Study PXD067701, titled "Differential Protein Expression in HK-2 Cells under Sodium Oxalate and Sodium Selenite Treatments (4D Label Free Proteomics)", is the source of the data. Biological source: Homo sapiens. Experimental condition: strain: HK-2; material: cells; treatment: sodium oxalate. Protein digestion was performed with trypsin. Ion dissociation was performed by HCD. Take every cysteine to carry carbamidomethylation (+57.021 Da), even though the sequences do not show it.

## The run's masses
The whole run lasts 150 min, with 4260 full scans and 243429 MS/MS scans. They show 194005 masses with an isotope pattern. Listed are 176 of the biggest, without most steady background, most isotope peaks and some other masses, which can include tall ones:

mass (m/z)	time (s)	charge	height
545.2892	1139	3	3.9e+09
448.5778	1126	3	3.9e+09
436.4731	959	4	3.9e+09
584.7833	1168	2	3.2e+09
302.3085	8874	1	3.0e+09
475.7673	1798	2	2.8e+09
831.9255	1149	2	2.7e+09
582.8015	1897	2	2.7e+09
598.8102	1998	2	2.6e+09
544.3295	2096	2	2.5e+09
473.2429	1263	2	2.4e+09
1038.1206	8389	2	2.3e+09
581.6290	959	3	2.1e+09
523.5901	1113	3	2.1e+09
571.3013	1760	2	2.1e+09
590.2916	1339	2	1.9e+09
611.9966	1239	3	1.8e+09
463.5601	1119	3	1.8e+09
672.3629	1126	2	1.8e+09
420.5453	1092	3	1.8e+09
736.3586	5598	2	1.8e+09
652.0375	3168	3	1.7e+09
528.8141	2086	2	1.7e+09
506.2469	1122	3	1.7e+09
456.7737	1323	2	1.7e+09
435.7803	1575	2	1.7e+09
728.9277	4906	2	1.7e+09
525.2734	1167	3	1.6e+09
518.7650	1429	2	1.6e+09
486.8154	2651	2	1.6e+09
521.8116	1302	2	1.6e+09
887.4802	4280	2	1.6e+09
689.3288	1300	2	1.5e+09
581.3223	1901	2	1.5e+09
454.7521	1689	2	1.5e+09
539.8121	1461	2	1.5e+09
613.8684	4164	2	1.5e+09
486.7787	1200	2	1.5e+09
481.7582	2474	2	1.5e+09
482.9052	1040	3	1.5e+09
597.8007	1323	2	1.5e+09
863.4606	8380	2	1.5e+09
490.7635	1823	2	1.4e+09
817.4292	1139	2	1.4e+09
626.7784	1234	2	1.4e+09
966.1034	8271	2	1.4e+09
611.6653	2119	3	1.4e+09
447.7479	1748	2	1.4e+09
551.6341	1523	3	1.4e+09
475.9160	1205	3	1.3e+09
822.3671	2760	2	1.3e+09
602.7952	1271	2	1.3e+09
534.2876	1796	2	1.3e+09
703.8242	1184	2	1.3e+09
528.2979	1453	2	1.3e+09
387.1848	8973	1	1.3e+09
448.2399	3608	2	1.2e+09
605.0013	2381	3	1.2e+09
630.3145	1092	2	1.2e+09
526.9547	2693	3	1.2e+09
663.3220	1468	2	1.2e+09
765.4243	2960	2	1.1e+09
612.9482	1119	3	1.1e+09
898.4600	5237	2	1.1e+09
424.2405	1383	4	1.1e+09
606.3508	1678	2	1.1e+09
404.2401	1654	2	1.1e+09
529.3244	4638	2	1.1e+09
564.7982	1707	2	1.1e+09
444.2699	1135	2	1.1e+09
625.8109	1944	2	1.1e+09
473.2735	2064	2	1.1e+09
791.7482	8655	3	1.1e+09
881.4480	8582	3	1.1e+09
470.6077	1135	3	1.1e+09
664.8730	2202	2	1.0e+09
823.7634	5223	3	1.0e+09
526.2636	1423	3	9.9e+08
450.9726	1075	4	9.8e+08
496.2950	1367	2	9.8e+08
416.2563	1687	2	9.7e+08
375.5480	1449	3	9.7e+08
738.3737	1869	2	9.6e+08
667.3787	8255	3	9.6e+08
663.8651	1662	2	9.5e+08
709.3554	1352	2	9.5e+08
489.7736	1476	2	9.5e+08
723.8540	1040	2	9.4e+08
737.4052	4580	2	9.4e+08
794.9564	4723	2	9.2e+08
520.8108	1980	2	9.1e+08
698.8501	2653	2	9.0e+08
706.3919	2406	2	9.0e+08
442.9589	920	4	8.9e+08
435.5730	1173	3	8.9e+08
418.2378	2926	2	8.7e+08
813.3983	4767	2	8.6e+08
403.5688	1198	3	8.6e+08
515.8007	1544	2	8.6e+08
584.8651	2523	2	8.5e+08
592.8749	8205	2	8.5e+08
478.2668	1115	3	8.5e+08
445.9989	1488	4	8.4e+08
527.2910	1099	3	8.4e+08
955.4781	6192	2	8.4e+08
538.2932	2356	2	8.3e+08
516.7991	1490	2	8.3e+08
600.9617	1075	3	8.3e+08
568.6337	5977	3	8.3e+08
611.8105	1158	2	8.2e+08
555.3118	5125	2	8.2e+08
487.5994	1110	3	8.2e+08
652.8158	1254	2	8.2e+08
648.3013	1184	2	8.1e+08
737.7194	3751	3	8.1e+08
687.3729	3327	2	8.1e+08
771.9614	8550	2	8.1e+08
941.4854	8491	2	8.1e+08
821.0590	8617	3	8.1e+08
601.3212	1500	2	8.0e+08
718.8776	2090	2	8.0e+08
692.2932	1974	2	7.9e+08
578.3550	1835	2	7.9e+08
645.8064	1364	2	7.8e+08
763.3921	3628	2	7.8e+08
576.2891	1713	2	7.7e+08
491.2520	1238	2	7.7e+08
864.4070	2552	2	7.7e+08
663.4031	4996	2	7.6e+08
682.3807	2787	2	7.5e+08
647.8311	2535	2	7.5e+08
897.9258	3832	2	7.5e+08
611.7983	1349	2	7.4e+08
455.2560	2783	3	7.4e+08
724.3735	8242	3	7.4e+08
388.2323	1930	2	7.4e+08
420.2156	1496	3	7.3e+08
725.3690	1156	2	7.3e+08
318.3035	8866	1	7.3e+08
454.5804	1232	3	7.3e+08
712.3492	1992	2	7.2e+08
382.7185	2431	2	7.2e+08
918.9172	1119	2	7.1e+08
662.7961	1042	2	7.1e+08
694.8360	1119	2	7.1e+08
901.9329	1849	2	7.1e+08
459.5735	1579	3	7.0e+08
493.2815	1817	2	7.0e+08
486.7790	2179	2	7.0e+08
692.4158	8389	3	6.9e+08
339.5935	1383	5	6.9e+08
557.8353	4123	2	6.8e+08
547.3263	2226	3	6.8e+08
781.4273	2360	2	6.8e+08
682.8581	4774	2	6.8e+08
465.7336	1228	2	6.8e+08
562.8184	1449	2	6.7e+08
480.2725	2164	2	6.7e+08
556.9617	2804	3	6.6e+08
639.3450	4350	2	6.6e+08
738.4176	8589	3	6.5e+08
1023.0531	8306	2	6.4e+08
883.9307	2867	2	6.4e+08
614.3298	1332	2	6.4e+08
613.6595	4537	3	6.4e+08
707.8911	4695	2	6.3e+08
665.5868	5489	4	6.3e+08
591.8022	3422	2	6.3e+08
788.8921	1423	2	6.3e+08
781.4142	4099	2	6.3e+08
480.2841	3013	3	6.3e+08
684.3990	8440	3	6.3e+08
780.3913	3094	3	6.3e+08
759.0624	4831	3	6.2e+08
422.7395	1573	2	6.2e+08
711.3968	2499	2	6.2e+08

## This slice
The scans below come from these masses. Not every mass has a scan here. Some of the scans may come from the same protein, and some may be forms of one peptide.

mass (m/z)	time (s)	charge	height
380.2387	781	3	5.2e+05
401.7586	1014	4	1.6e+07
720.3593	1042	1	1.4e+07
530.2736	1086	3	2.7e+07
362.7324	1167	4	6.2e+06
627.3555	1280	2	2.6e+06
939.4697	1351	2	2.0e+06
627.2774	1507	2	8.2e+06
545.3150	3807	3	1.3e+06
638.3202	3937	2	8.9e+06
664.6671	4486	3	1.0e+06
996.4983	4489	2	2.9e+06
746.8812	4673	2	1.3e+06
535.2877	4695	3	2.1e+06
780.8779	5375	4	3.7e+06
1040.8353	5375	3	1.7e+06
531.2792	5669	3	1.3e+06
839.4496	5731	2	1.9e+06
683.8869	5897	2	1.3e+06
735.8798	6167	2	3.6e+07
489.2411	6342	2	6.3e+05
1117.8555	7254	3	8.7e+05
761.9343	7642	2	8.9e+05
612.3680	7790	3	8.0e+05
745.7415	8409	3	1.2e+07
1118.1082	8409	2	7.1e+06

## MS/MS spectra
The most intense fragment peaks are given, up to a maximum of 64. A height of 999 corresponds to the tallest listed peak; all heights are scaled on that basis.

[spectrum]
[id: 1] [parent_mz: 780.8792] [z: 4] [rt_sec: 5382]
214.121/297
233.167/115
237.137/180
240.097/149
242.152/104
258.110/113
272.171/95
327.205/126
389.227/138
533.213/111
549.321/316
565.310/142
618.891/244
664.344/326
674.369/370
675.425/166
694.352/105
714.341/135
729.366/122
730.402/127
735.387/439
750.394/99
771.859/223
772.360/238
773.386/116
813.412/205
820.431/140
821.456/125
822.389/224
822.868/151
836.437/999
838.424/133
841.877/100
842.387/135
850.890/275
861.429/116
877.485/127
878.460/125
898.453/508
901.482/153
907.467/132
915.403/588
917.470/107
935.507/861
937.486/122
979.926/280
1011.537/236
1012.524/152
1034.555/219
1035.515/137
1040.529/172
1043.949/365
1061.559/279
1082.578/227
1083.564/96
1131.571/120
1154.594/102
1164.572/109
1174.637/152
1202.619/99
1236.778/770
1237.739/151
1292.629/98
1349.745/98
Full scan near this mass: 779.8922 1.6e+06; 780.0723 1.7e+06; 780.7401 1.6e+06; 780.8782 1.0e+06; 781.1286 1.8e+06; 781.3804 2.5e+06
Ions assigned: 549.321 [y4+] | 664.344 [y5+] | 735.387 [y6+] | 836.437 [y7+] | 935.507 [y8+] | 1034.555 [y9+] | 237.137 [b2+] | 714.341 [b6+] | 813.412 [b7+] | 771.859 [b13++] | 850.890 [b15++] | 915.403 [b16++] | 979.926 [b17++] | 1043.949 [b18++] | 917.470 [y8-H2O+] | 841.877 [b15-H2O++] | 327.205 [internal-QVV] | 772.360 [b13++ isotope]
Possible peptides:
1. HVCLGFVHNFSEDTGEEQVVTADFINR: probable, 90%
Protein: Pyruvate dehydrogenase phosphatase regulatory subunit, mitochondrial (PDPR, Q8NCN5)

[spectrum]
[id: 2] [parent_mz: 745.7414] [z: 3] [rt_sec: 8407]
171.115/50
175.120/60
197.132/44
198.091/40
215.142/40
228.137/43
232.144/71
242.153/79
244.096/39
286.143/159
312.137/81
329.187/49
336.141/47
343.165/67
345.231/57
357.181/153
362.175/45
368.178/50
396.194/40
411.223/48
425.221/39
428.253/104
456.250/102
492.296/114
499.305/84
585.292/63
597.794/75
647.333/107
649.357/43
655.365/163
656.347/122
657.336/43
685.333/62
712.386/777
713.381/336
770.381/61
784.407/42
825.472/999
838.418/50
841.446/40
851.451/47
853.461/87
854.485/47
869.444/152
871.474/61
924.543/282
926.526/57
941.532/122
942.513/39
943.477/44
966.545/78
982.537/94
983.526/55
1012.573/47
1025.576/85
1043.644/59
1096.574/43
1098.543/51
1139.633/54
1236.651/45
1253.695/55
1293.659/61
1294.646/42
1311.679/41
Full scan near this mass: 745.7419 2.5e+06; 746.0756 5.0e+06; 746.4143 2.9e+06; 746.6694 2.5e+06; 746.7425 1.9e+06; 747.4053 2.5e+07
Ions assigned: 175.120 [y1+] | 232.144 [y2+] | 345.231 [y3+] | 492.296 [y4+] | 655.365 [y5+] | 712.386 [y6+] | 825.472 [y7+] | 924.543 [y8+] | 1025.576 [y9+] | 1139.633 [y10+] | 1253.695 [y11+] | 171.115 [b2+] | 286.143 [b3+] | 357.181 [b4+] | 456.250 [b5+] | 585.292 [b6+] | 770.381 [b8+] | 869.444 [b9+] | 982.537 [b10+] | 1096.574 [b11+] | 1311.679 [b13+] | 1236.651 [y11-NH3+] | 966.545 [y18-H2O++] | 851.451 [b9-H2O+] | 1293.659 [b13-H2O+] | 1294.646 [b13-NH3+] | 329.187 [a4+] | 428.253 [a5+] | 841.446 [a9+] | 228.137 [internal-IN] | 244.096 [internal-GDA] | 343.165 [internal-GDAV]
Possible peptides:
1. LGDAVEQGVINNTVLGYFIGR: secure, 99%
Protein: Glycine--tRNA ligase (GARS1, P41250)

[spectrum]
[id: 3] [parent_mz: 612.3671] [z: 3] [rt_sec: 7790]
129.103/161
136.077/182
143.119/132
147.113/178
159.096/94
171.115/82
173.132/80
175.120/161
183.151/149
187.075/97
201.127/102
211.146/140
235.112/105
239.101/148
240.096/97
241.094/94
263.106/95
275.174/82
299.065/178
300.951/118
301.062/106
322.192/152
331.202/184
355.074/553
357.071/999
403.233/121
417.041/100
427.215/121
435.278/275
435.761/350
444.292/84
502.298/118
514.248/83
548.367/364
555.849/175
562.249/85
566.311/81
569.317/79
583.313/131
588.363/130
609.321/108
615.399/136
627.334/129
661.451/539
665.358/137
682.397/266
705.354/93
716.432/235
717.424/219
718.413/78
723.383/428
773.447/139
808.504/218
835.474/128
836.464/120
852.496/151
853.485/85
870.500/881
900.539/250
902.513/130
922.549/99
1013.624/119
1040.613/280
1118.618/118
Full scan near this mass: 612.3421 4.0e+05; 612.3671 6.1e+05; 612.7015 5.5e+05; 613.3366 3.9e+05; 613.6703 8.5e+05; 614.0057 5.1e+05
Ions assigned: 147.113 [y1+] | 331.202 [y3+] | 444.292 [y4+] | 773.447 [y7+] | 870.500 [y8+] | 435.761 [y8++] | 1040.613 [y10+] | 583.313 [b6+] | 682.397 [b7+] | 852.496 [b9+] | 129.103 [y1-H2O+] | 853.485 [y8-NH3+] | 665.358 [b7-NH3+] | 835.474 [b9-NH3+]
Possible peptides:
1. INAGLNVIGIPSEIISPK: probable, 90%
Protein: Pyruvate dehydrogenase phosphatase regulatory subunit, mitochondrial (PDPR, Q8NCN5)

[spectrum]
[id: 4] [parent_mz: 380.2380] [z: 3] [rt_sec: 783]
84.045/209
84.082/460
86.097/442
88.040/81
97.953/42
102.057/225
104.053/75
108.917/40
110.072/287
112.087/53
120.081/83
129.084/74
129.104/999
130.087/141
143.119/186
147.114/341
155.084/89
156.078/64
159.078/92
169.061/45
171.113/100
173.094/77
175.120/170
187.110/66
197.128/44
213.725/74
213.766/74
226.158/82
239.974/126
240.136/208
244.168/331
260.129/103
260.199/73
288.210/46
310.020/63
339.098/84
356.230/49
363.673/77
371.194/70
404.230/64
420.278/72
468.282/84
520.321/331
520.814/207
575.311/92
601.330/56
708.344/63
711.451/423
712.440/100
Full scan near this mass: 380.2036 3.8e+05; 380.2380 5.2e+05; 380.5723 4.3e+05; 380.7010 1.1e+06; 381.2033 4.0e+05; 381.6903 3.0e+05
Ions assigned: 147.114 [y1+] | 244.168 [y2+] | 187.110 [y3++] | 711.451 [y6+] | 356.230 [y6++] | 420.278 [y7++] | 520.321 [y9++] | 171.113 [b2+] | 129.104 [y1-H2O+] | 130.087 [y1-NH3+] | 226.158 [y2-H2O+] | 143.119 [a2+] | 84.045 [E-H2O immonium] | 84.082 [K-NH3 immonium] | 86.097 [L/I immonium] | 102.057 [E immonium]
Possible peptides:
1. VAEKPLKEPK: secure, 99%
Protein: Glycine--tRNA ligase (GARS1, P41250)

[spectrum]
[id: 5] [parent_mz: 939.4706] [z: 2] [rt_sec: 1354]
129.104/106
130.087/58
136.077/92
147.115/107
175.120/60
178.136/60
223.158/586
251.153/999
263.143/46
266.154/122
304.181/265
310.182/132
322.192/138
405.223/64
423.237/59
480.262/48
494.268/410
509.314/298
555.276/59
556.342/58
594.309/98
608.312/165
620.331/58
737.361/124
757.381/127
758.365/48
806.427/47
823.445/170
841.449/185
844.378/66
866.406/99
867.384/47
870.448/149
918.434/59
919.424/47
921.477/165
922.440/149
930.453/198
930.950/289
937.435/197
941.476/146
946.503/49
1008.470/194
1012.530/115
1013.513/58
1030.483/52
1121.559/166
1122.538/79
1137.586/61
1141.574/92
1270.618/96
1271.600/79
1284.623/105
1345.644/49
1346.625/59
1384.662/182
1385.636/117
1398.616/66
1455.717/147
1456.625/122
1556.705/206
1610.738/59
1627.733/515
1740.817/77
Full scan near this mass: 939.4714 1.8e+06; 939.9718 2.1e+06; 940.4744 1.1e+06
Ions assigned: 147.115 [y1+] | 310.182 [y2+] | 494.268 [y4+] | 608.312 [y5+] | 737.361 [y6+] | 866.406 [y7+] | 937.435 [y8+] | 1008.470 [y9+] | 1121.559 [y10+] | 1284.623 [y11+] | 1455.717 [y13+] | 1556.705 [y14+] | 1740.817 [y16+] | 251.153 [b2+] | 322.192 [b3+] | 423.237 [b4+] | 480.262 [b5+] | 594.309 [b6+] | 757.381 [b7+] | 870.448 [b8+] | 941.476 [b9+] | 1012.530 [b10+] | 1141.574 [b11+] | 1270.618 [b12+] | 1384.662 [b13+] | 129.104 [y1-H2O+] | 130.087 [y1-NH3+] | 919.424 [y8-H2O+] | 1610.738 [y15-NH3+] | 304.181 [b3-H2O+] | 405.223 [b4-H2O+] | 223.158 [a2+] | 930.453 [p-H2O++] | 930.950 [p-NH3++] | 136.077 [Y immonium]
Possible peptides:
1. HLATGNYLAAEENPSYK: secure, 99%
Protein: Inositol 1,4,5-trisphosphate-gated calcium channel ITPR3 (ITPR3, Q14573)

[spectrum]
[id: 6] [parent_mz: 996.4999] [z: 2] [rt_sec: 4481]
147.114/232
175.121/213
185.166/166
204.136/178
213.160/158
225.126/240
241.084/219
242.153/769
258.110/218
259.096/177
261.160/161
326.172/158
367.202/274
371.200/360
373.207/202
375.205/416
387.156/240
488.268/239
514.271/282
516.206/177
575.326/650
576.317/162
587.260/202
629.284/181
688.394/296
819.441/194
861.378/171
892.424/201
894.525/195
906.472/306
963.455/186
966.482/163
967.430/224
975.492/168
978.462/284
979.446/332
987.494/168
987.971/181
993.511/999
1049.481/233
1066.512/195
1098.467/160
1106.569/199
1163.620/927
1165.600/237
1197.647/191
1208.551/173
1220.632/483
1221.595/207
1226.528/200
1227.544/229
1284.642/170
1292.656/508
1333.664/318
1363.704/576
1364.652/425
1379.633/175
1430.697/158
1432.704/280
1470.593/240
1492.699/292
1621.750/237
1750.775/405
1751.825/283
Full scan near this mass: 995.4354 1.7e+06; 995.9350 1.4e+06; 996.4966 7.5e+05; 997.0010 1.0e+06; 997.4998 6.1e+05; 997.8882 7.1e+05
Ions assigned: 147.114 [y1+] | 261.160 [y2+] | 375.205 [y3+] | 575.326 [y5+] | 688.394 [y6+] | 819.441 [y7+] | 906.472 [y8+] | 993.511 [y9+] | 1106.569 [y10+] | 1163.620 [y11+] | 1292.656 [y12+] | 1363.704 [y13+] | 1621.750 [y15+] | 242.153 [b2+] | 371.200 [b3+] | 629.284 [b5+] | 975.492 [y9-H2O+] | 225.126 [b2-NH3+] | 987.494 [p-H2O++] | 987.971 [p-NH3++] | 258.110 [internal-AEG] | 387.156 [internal-QEE]
Possible peptides:
1. IQEEEAEGISSMLSLNNK: secure, 99%
Protein: Inositol 1,4,5-trisphosphate-gated calcium channel ITPR3 (ITPR3, Q14573)

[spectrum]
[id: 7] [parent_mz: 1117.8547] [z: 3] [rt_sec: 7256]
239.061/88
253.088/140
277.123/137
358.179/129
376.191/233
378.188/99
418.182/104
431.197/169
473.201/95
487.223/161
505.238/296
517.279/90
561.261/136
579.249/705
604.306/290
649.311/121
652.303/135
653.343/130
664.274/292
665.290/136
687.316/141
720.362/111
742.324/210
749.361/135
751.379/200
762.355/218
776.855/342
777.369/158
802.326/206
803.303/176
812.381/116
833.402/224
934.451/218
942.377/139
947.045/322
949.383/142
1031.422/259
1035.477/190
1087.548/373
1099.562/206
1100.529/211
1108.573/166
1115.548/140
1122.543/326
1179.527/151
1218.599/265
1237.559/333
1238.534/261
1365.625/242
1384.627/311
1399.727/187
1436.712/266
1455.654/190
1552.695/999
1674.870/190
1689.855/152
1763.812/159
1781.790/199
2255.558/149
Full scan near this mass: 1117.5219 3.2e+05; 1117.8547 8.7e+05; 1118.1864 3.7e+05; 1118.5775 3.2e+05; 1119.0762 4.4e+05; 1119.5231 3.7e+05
Ions assigned: 517.279 [y4+] | 762.355 [y6+] | 833.402 [y7+] | 934.451 [y8+] | 1035.477 [y9+] | 1122.543 [y10+] | 1237.559 [y11+] | 1384.627 [y12+] | 1455.654 [y13+] | 1552.695 [y14+] | 776.855 [y14++] | 812.381 [y15++] | 1781.790 [y17+] | 277.123 [b2+] | 376.191 [b3+] | 505.238 [b4+] | 604.306 [b5+] | 751.379 [b6+] | 1238.534 [b10+] | 1763.812 [y17-H2O+] | 358.179 [b3-H2O+] | 487.223 [b4-H2O+] | 418.182 [internal-TANM] | 431.197 [internal-PAFD]
Possible peptides:
1. EFVEVFPM[+15.9949]QDSGADGTAPAFDSTTANMNLDR picked at isotope +2: favoured, 80%
2. EFVEVFP[+15.9949]MQDSGADGTAPAFDSTTANMNLDR picked at isotope +2: outside chance, 10%
Protein: Inositol 1,4,5-trisphosphate-gated calcium channel ITPR3 (ITPR3, Q14573)

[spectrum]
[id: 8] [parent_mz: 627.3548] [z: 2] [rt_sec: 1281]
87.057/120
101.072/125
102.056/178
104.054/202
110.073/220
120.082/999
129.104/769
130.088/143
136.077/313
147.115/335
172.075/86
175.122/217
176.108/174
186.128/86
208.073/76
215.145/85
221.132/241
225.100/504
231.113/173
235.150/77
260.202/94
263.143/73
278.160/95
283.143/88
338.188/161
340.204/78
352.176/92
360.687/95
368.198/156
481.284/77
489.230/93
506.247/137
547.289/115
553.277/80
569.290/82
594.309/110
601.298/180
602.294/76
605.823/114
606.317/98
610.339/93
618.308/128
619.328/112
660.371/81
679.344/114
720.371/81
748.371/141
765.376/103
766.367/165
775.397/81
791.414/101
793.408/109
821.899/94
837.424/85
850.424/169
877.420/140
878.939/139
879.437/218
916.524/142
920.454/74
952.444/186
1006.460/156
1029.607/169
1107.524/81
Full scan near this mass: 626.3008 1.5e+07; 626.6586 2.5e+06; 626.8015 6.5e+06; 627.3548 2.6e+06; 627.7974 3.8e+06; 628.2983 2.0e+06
Ions assigned: 147.115 [y1+] | 260.202 [y2+] | 916.524 [y8+] | 1029.607 [y9+] | 225.100 [b2+] | 338.188 [b3+] | 129.104 [y1-H2O+] | 130.088 [y1-NH3+] | 87.057 [N immonium] | 101.072 [Q immonium] | 102.056 [E immonium] | 110.073 [H immonium]
Possible peptides:
1. SHLTAQLNELK: favoured, 70%
2. none of these: outside chance, 30%
Protein: Inositol 1,4,5-trisphosphate-gated calcium channel ITPR3 (ITPR3, Q14573), if the peptide is right

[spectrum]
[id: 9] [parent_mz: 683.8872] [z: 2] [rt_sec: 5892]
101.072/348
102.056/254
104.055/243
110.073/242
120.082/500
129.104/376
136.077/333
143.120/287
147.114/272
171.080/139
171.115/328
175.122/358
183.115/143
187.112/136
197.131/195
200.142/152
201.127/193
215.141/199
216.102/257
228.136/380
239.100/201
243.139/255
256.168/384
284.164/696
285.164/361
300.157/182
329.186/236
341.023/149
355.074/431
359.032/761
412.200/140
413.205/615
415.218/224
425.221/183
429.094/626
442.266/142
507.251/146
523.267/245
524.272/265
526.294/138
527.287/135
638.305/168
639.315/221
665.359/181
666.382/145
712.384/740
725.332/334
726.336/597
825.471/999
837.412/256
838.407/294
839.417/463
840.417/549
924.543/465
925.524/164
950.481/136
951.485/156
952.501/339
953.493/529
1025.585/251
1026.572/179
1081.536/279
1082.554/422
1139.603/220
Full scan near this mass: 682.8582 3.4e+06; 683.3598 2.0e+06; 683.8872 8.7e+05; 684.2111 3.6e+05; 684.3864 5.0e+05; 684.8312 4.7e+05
Relative to scan 2, this peptide measures about 868.44 Da lighter. Recurring here: that scan's y1+, y6+, y7+, y8+ and y9+. Moved by the same mass: scan 2's b11+ to 228.136 (b2+ here).
Ions assigned: 175.122 [y1+] | 712.384 [y6+] | 825.471 [y7+] | 924.543 [y8+] | 1025.585 [y9+] | 228.136 [b2+] | 425.221 [b4-H2O+] | 200.142 [a2+] | 120.082 [F immonium] | 136.077 [Y immonium]
Possible peptides:
1. INNTVLGYFIGR: secure, 99%
Protein: Glycine--tRNA ligase (GARS1, P41250)

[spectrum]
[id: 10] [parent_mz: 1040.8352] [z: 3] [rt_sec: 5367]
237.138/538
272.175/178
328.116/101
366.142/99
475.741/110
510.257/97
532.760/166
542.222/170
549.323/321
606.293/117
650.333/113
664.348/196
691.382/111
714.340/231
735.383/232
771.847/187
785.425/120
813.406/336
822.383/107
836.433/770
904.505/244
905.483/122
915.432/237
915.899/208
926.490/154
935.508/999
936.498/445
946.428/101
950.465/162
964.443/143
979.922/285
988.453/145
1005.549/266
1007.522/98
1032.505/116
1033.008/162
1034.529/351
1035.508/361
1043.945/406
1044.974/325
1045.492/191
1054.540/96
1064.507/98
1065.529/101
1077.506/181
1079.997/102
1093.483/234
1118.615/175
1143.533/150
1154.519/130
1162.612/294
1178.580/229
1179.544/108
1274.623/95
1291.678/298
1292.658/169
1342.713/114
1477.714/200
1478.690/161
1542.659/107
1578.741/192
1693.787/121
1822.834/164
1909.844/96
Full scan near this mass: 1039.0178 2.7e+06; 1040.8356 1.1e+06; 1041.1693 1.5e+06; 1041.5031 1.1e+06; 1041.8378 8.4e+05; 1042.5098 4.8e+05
Same neutral mass as scan 1, at another charge and at about the same time. Recurring here: that scan's b13++, b17++, b18++, y4+, y5+, y6+, y7+ and y8+.
Ions assigned: 549.323 [y4+] | 664.348 [y5+] | 735.383 [y6+] | 836.433 [y7+] | 935.508 [y8+] | 1162.612 [y10+] | 1291.678 [y11+] | 1477.714 [y13+] | 1693.787 [y15+] | 1822.834 [y16+] | 1909.844 [y17+] | 1154.519 [y20++] | 237.138 [b2+] | 510.257 [b4+] | 714.340 [b6+] | 813.406 [b7+] | 950.465 [b8+] | 475.741 [b8++] | 1064.507 [b9+] | 532.760 [b9++] | 606.293 [b10++] | 1542.659 [b13+] | 771.847 [b13++] | 822.383 [b14++] | 979.922 [b17++] | 1043.945 [b18++] | 1093.483 [b19++] | 1274.623 [y11-NH3+] | 946.428 [y17-H2O++] | 1077.506 [y19-NH3++]
Possible peptides:
1. HVCLGFVHNFSEDTGEEQVVTADFINR: secure, 99%
Protein: Pyruvate dehydrogenase phosphatase regulatory subunit, mitochondrial (PDPR, Q8NCN5)

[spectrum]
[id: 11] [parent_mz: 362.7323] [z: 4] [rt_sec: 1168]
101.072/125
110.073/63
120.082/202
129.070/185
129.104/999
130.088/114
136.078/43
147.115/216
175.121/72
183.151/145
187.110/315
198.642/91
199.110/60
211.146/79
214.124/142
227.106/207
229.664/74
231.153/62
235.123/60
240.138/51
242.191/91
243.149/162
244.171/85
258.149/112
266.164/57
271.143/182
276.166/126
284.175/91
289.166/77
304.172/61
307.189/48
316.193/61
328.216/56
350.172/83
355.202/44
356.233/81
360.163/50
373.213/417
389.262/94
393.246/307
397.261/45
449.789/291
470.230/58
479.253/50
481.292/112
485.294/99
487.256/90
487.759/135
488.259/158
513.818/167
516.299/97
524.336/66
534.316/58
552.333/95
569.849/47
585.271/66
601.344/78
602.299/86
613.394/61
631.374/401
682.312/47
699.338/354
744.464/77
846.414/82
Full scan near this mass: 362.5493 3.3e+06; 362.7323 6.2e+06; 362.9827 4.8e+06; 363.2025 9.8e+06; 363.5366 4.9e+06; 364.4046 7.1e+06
Ions assigned: 147.115 [y1+] | 373.213 [y3+] | 187.110 [y3++] | 569.849 [y10++] | 129.104 [y1-H2O+] | 130.088 [y1-NH3+] | 355.202 [y3-H2O+]
Possible peptides:
1. VPLVAEKPLKEPK: favoured, 75%
2. none of these: outside chance, 25%
Protein: Glycine--tRNA ligase (GARS1, P41250), if the peptide is right

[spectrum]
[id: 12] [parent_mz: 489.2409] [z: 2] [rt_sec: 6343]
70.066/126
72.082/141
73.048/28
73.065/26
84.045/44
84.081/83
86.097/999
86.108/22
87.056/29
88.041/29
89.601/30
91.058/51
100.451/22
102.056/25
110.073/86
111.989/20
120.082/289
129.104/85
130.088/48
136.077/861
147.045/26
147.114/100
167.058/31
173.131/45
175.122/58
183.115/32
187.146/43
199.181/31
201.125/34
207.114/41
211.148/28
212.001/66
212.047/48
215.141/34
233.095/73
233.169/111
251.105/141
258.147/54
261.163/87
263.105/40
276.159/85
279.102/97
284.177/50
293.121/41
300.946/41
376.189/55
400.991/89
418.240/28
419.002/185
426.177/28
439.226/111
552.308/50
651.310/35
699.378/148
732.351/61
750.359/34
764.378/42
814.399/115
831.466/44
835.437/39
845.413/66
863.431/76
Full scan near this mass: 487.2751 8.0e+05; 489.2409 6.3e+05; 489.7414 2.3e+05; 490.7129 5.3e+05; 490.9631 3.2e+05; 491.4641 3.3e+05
Ions assigned: 147.114 [y1+] | 276.159 [y2+] | 439.226 [y3+] | 552.308 [y4+] | 699.378 [y5+] | 814.399 [y6+] | 279.102 [b2+] | 426.177 [b3+] | 129.104 [y1-H2O+] | 130.088 [y1-NH3+] | 258.147 [y2-H2O+] | 251.105 [a2+] | 233.169 [internal-FL-CO] | 261.163 [internal-FL] | 263.105 [internal-DF] | 376.189 [internal-DFL] | 84.045 [E-H2O immonium] | 84.081 [K-NH3 immonium] | 86.097 [L/I immonium] | 88.041 [D immonium] | 102.056 [E immonium] | 120.082 [F immonium] | 136.077 [Y immonium]
Possible peptides:
1. YDFLYEK: secure, 99%
Protein: Pyroglutamylated RF-amide peptide receptor (QRFPR, Q96P65)

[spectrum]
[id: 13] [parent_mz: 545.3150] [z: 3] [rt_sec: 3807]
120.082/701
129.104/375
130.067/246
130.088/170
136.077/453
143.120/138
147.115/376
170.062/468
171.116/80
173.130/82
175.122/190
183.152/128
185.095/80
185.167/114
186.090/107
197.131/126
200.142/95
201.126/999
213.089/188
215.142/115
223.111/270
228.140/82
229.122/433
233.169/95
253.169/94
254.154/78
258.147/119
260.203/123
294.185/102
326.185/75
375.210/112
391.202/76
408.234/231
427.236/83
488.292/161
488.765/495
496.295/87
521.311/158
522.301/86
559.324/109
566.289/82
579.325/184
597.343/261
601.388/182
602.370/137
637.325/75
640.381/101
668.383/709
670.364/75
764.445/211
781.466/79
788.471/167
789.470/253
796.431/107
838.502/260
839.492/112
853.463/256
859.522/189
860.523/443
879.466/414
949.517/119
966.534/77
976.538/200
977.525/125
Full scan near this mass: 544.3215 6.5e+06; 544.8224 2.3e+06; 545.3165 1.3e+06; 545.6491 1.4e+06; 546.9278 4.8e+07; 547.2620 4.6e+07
Ions assigned: 147.115 [y1+] | 294.185 [y2+] | 408.234 [y3+] | 521.311 [y4+] | 781.466 [y6+] | 838.502 [y7+] | 496.295 [b4+] | 597.343 [b5+] | 668.383 [b6+] | 796.431 [b7+] | 853.463 [b8+] | 427.236 [b8++] | 129.104 [y1-H2O+] | 130.088 [y1-NH3+] | 391.202 [y3-NH3+] | 764.445 [y6-NH3+] | 253.169 [b2-NH3+] | 175.122 [b3-H2O++] | 579.325 [b5-H2O+] | 326.185 [b6-NH3++] | 949.517 [b9-NH3+] | 640.381 [a6+] | 375.210 [internal-FLN] | 488.292 [internal-IFLN] | 120.082 [F immonium]
Possible peptides:
1. LRPETAQGIFLNFK: secure, 99%
Protein: Glycine--tRNA ligase (GARS1, P41250)

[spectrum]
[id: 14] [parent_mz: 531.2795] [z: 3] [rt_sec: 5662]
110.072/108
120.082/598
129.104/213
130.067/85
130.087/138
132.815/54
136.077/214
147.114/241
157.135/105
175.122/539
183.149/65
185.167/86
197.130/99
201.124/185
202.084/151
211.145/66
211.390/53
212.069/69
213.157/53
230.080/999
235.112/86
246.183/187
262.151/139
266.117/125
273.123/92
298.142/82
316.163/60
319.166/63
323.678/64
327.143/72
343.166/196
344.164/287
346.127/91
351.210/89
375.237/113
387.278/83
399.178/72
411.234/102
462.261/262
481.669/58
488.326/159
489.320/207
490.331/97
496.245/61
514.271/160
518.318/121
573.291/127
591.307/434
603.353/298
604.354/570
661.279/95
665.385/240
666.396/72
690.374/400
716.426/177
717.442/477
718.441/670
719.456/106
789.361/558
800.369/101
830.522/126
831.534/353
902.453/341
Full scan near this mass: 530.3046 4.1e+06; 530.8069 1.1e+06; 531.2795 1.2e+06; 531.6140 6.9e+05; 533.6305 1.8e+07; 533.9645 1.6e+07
Ions assigned: 147.114 [y1+] | 246.183 [y2+] | 462.261 [y4+] | 591.307 [y5+] | 690.374 [y6+] | 789.361 [b6+] | 902.453 [b7+] | 129.104 [y1-H2O+] | 130.087 [y1-NH3+] | 573.291 [y5-H2O+] | 346.127 [internal-ESE] | 120.082 [F immonium]
Possible peptides:
1. KPDWFDIVESEVK: secure, 99%
Protein: Pyruvate dehydrogenase phosphatase regulatory subunit, mitochondrial (PDPR, Q8NCN5)

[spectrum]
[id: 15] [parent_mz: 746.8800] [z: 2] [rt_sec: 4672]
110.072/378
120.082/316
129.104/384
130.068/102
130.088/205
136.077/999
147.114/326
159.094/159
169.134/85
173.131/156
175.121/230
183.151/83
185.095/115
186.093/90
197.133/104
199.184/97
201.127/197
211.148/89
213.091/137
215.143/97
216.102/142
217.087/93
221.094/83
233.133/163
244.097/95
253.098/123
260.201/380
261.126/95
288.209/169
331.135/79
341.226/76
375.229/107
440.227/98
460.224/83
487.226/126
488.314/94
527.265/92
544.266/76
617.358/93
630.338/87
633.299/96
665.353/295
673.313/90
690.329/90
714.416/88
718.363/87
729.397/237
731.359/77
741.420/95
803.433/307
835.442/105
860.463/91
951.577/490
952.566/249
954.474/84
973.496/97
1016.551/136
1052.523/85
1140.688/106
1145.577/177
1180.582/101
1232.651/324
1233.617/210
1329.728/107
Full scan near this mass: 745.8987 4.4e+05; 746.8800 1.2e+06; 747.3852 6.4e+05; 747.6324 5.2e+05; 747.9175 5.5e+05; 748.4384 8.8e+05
Ions assigned: 147.114 [y1+] | 260.201 [y2+] | 375.229 [y3+] | 488.314 [y4+] | 617.358 [y5+] | 803.433 [y6+] | 1016.551 [y8+] | 665.353 [y11++] | 261.126 [b2+] | 129.104 [y1-H2O+] | 130.088 [y1-NH3+] | 233.133 [a2+] | 136.077 [Y immonium] | 159.094 [W immonium]
Possible peptides:
1. YPSENVWELDLK: secure, 99%
Protein: Pyruvate dehydrogenase phosphatase regulatory subunit, mitochondrial (PDPR, Q8NCN5)

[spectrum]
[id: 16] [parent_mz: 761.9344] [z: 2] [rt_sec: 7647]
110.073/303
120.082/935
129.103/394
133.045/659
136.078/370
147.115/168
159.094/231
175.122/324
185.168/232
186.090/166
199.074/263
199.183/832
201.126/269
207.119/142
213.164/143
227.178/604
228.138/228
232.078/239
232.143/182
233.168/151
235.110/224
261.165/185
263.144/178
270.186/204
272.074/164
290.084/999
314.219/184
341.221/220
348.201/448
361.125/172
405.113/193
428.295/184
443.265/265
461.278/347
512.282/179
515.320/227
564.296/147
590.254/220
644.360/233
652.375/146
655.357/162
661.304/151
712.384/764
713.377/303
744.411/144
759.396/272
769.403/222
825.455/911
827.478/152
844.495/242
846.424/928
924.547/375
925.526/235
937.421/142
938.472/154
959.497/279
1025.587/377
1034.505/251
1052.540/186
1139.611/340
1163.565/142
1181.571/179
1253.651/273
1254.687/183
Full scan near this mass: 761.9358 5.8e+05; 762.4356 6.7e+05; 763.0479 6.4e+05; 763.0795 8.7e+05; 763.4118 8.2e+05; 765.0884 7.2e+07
Against scan 9, the neutral mass is about 156.09 Da heavier. The peaks in common include that scan's y1+, y6+, y7+, y8+ and y9+.
Ions assigned: 175.122 [y1+] | 232.143 [y2+] | 655.357 [y5+] | 712.384 [y6+] | 825.455 [y7+] | 924.547 [y8+] | 1025.587 [y9+] | 1139.611 [y10+] | 1253.651 [y11+] | 270.186 [b3+] | 129.103 [a2+] | 120.082 [F immonium] | 136.078 [Y immonium]
Possible peptides:
1. GVINNTVLGYFIGR: secure, 99%
Protein: Glycine--tRNA ligase (GARS1, P41250)

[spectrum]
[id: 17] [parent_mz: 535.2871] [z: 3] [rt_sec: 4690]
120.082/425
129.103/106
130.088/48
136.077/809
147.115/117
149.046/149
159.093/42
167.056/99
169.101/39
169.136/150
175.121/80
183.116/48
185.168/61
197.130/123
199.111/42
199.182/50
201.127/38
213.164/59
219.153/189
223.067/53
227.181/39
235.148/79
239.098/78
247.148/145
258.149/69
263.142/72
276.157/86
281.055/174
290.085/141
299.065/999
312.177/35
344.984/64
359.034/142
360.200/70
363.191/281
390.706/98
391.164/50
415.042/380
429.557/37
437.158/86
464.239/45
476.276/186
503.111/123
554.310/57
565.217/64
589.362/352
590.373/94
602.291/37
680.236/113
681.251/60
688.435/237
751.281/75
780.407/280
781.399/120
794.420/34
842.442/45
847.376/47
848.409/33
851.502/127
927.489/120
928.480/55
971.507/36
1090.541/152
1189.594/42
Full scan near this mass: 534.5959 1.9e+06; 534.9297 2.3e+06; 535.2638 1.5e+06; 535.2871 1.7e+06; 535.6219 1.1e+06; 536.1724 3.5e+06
Ions assigned: 175.121 [y1+] | 312.177 [y2+] | 554.310 [y4+] | 780.407 [y6+] | 390.706 [y6++] | 927.489 [y7+] | 464.239 [y7++] | 1090.541 [y8+] | 1189.594 [y9+] | 429.557 [y10+++] | 247.148 [b2+] | 219.153 [a2+] | 120.082 [F immonium] | 136.077 [Y immonium]
Possible peptides:
1. VFAPVYFPEELHR: probable, 90%
Protein: Heme oxygenase 1 (HMOX1, P09601)

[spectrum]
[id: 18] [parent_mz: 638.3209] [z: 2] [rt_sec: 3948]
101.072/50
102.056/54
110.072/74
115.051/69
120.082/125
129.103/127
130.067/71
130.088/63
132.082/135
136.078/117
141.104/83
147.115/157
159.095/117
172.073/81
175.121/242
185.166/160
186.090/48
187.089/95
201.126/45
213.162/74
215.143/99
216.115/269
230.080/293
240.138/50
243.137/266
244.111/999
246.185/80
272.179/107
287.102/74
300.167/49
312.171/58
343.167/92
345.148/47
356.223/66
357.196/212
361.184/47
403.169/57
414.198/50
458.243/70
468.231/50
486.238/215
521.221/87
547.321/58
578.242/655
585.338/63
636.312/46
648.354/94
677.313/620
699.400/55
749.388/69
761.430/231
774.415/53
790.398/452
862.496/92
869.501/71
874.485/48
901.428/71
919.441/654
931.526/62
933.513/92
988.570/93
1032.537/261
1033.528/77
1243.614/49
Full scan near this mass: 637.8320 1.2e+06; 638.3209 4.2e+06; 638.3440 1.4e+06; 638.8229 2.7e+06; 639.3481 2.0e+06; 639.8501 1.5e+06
Ions assigned: 175.121 [y1+] | 361.184 [y3+] | 521.221 [y4+] | 578.242 [y5+] | 677.313 [y6+] | 790.398 [y7+] | 919.441 [y8+] | 1032.537 [y9+] | 244.111 [b2+] | 357.196 [b3+] | 486.238 [b4+] | 901.428 [y8-H2O+] | 468.231 [b4-H2O+] | 216.115 [a2+] | 458.243 [a4+] | 185.166 [internal-IV-CO] | 213.162 [internal-IV] | 215.143 [internal-IE-CO] | 243.137 [internal-IE] | 356.223 [internal-IEI] | 102.056 [E immonium] | 159.095 [W immonium]
Possible peptides:
1. GWIEIVGCADR: secure, 99%
Protein: Glycine--tRNA ligase (GARS1, P41250)

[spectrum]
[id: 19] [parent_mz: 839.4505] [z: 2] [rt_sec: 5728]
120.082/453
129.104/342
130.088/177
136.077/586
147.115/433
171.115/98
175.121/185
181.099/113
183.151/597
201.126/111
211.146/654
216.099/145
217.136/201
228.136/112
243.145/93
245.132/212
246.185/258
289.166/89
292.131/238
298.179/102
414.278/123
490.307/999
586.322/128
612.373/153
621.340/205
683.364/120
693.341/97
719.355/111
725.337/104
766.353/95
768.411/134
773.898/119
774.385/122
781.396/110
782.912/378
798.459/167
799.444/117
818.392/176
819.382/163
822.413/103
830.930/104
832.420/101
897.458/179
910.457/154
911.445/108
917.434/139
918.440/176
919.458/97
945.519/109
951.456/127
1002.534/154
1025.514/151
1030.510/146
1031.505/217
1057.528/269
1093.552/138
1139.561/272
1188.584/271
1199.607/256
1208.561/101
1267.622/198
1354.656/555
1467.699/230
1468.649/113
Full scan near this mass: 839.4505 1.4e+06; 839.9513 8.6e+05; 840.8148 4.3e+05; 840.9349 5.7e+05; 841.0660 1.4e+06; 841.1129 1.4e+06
Ions assigned: 147.115 [y1+] | 246.185 [y2+] | 490.307 [y4+] | 621.340 [y5+] | 768.411 [y6+] | 897.458 [y7+] | 1025.514 [y8+] | 1139.561 [y9+] | 1267.622 [y10+] | 1354.656 [y11+] | 782.912 [y13++] | 211.146 [b2+] | 910.457 [b8+] | 1057.528 [b9+] | 1188.584 [b10+] | 129.104 [y1-H2O+] | 130.088 [y1-NH3+] | 773.898 [y13-H2O++] | 774.385 [y13-NH3++] | 183.151 [a2+] | 830.930 [p-NH3++] | 201.126 [internal-LS] | 216.099 [internal-SQ] | 217.136 [internal-PF-CO] | 245.132 [internal-PF] | 298.179 [internal-PLS] | 120.082 [F immonium]
Possible peptides:
1. LPLSQNQEFMPFVK: secure, 99%
Protein: Glycine--tRNA ligase (GARS1, P41250)

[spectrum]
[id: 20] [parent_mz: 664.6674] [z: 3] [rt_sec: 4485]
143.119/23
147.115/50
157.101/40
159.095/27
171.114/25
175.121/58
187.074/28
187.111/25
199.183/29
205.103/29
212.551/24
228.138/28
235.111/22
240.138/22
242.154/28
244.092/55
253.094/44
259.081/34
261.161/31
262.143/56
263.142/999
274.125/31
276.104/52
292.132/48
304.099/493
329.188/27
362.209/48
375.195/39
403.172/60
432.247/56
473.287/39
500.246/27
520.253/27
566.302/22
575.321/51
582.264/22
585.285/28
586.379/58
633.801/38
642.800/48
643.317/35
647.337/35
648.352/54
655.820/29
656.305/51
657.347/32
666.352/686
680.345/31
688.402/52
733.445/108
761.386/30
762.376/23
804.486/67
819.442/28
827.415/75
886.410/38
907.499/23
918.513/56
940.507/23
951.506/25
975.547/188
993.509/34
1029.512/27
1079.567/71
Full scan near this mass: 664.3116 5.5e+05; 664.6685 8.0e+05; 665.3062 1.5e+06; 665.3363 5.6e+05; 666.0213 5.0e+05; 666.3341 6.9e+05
Same neutral mass as scan 6, in a different charge state and at about the same time. Shared peaks include that scan's b2+, y1+, y2+, y5+, y6+, y7+ and y9+.
Ions assigned: 147.115 [y1+] | 261.161 [y2+] | 375.195 [y3+] | 575.321 [y5+] | 688.402 [y6+] | 819.442 [y7+] | 993.509 [y9+] | 242.154 [b2+] | 500.246 [b4+]
Possible peptides:
1. IQEEEAEGISSMLSLNNK: probable, 90%
Protein: Inositol 1,4,5-trisphosphate-gated calcium channel ITPR3 (ITPR3, Q14573)

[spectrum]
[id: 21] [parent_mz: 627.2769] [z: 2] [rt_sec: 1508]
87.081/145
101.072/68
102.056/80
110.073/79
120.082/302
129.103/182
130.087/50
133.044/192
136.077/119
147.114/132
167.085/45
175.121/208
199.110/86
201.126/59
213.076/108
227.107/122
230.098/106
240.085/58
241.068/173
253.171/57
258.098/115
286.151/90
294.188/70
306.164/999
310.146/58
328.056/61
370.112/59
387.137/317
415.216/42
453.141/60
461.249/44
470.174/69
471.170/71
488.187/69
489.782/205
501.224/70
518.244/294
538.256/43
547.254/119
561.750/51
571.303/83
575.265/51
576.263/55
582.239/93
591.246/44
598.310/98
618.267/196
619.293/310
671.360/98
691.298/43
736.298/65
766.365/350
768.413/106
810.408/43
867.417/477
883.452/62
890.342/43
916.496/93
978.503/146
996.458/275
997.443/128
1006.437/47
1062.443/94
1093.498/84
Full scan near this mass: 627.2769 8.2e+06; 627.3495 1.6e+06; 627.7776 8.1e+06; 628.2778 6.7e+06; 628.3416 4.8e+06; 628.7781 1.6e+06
Ions assigned: 175.121 [y1+] | 306.164 [y2+] | 518.244 [y4+] | 619.293 [y5+] | 310.146 [y5++] | 766.365 [y6+] | 867.417 [y7+] | 996.458 [y8+] | 1093.498 [y9+] | 547.254 [y9++] | 258.098 [b2+] | 387.137 [b3+] | 488.187 [b4+] | 736.298 [b6+] | 501.224 [y4-NH3+] | 538.256 [y9-H2O++] | 240.085 [b2-H2O+] | 470.174 [b4-H2O+] | 133.044 [a1+] | 230.098 [a2+] | 618.267 [p-H2O++] | 199.110 [internal-TP] | 227.107 [internal-PE] | 102.056 [E immonium] | 120.082 [F immonium]
Possible peptides:
1. CPETFTPDMR: secure, 99%
Protein: Pyruvate dehydrogenase phosphatase regulatory subunit, mitochondrial (PDPR, Q8NCN5)

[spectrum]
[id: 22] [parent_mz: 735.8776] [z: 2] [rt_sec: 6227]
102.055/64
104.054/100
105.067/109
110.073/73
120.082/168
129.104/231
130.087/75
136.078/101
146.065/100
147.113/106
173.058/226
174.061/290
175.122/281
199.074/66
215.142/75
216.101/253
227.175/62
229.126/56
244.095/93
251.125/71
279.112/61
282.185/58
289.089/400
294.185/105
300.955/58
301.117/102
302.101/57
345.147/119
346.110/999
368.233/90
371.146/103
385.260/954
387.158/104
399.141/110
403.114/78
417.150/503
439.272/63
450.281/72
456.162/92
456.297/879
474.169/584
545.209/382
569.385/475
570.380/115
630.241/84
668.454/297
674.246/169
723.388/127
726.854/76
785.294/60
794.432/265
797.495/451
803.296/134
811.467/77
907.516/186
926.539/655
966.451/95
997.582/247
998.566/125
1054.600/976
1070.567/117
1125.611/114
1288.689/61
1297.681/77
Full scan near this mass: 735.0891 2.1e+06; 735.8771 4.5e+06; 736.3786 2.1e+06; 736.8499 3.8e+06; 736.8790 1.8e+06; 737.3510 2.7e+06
Ions assigned: 175.122 [y1+] | 385.260 [y3+] | 456.297 [y4+] | 569.385 [y5+] | 668.454 [y6+] | 797.495 [y7+] | 926.539 [y8+] | 997.582 [y9+] | 1054.600 [y10+] | 1297.681 [y13+] | 174.061 [b1+] | 289.089 [b2+] | 346.110 [b3+] | 417.150 [b4+] | 474.169 [b5+] | 545.209 [b6+] | 674.246 [b7+] | 803.296 [b8+] | 368.233 [y3-NH3+] | 439.272 [y4-NH3+] | 399.141 [b4-H2O+] | 456.162 [b5-H2O+] | 785.294 [b8-H2O+] | 146.065 [a1+] | 173.058 [internal-DG] | 244.095 [internal-DGA] | 282.185 [internal-LAP] | 301.117 [internal-DGAG] | 387.158 [internal-GAEE] | 102.055 [E immonium] | 104.054 [M immonium]
Possible peptides:
1. [+42.0106]-MDGAGAEEVLAPLR: secure, 99%
Protein: Glycine--tRNA ligase (GARS1, P41250)

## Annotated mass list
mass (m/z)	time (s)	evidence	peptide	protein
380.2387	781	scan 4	VAEKPLKEPK	GARS1
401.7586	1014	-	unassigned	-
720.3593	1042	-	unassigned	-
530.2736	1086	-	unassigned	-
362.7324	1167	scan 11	VPLVAEKPLKEPK (uncertain)	GARS1, if the peptide is right
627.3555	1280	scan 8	SHLTAQLNELK (uncertain)	ITPR3, if the peptide is right
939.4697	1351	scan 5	HLATGNYLAAEENPSYK	ITPR3
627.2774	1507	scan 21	CPETFTPDMR	PDPR
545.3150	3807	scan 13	LRPETAQGIFLNFK	GARS1
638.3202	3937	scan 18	GWIEIVGCADR	GARS1
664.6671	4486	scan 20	IQEEEAEGISSMLSLNNK	ITPR3
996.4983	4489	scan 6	IQEEEAEGISSMLSLNNK	ITPR3
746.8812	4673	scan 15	YPSENVWELDLK	PDPR
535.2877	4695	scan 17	VFAPVYFPEELHR	HMOX1
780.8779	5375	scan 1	HVCLGFVHNFSEDTGEEQVVTADFINR	PDPR
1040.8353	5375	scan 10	HVCLGFVHNFSEDTGEEQVVTADFINR	PDPR
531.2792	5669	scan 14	KPDWFDIVESEVK	PDPR
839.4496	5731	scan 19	LPLSQNQEFMPFVK	GARS1
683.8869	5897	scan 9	INNTVLGYFIGR	GARS1
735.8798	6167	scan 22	[+42.0106]-MDGAGAEEVLAPLR	GARS1
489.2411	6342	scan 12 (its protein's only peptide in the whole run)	YDFLYEK	QRFPR (rests on one peptide)
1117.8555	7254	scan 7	EFVEVFPM[+15.9949]QDSGADGTAPAFDSTTANMNLDR picked at isotope +2 (site uncertain)	ITPR3
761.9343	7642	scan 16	GVINNTVLGYFIGR	GARS1
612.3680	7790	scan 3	INAGLNVIGIPSEIISPK	PDPR
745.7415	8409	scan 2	LGDAVEQGVINNTVLGYFIGR	GARS1
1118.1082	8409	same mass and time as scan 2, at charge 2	LGDAVEQGVINNTVLGYFIGR	GARS1

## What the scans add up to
- Scans 1, 3, 10, 14, 15 and 21: 5 peptides of Pyruvate dehydrogenase phosphatase regulatory subunit, mitochondrial (PDPR, Q8NCN5). These scans cover residues 143-160, 357-366, 407-418, 503-515 and 811-837 of its 879 residues.
- Scans 2, 4, 9, 13, 16, 18, 19 and 22: 8 peptides of Glycine--tRNA ligase (GARS1, P41250). These scans cover residues 55-68, 296-309, 392-412, 454-464, 481-490 and 619-632 of its 739 residues. Scan 11 may belong here too.
- Scans 5, 6, 7 and 20: 3 peptides of Inositol 1,4,5-trisphosphate-gated calcium channel ITPR3 (ITPR3, Q14573). These scans cover residues 308-324, 997-1027 and 2077-2094 of its 2671 residues. Scan 8 may belong here too.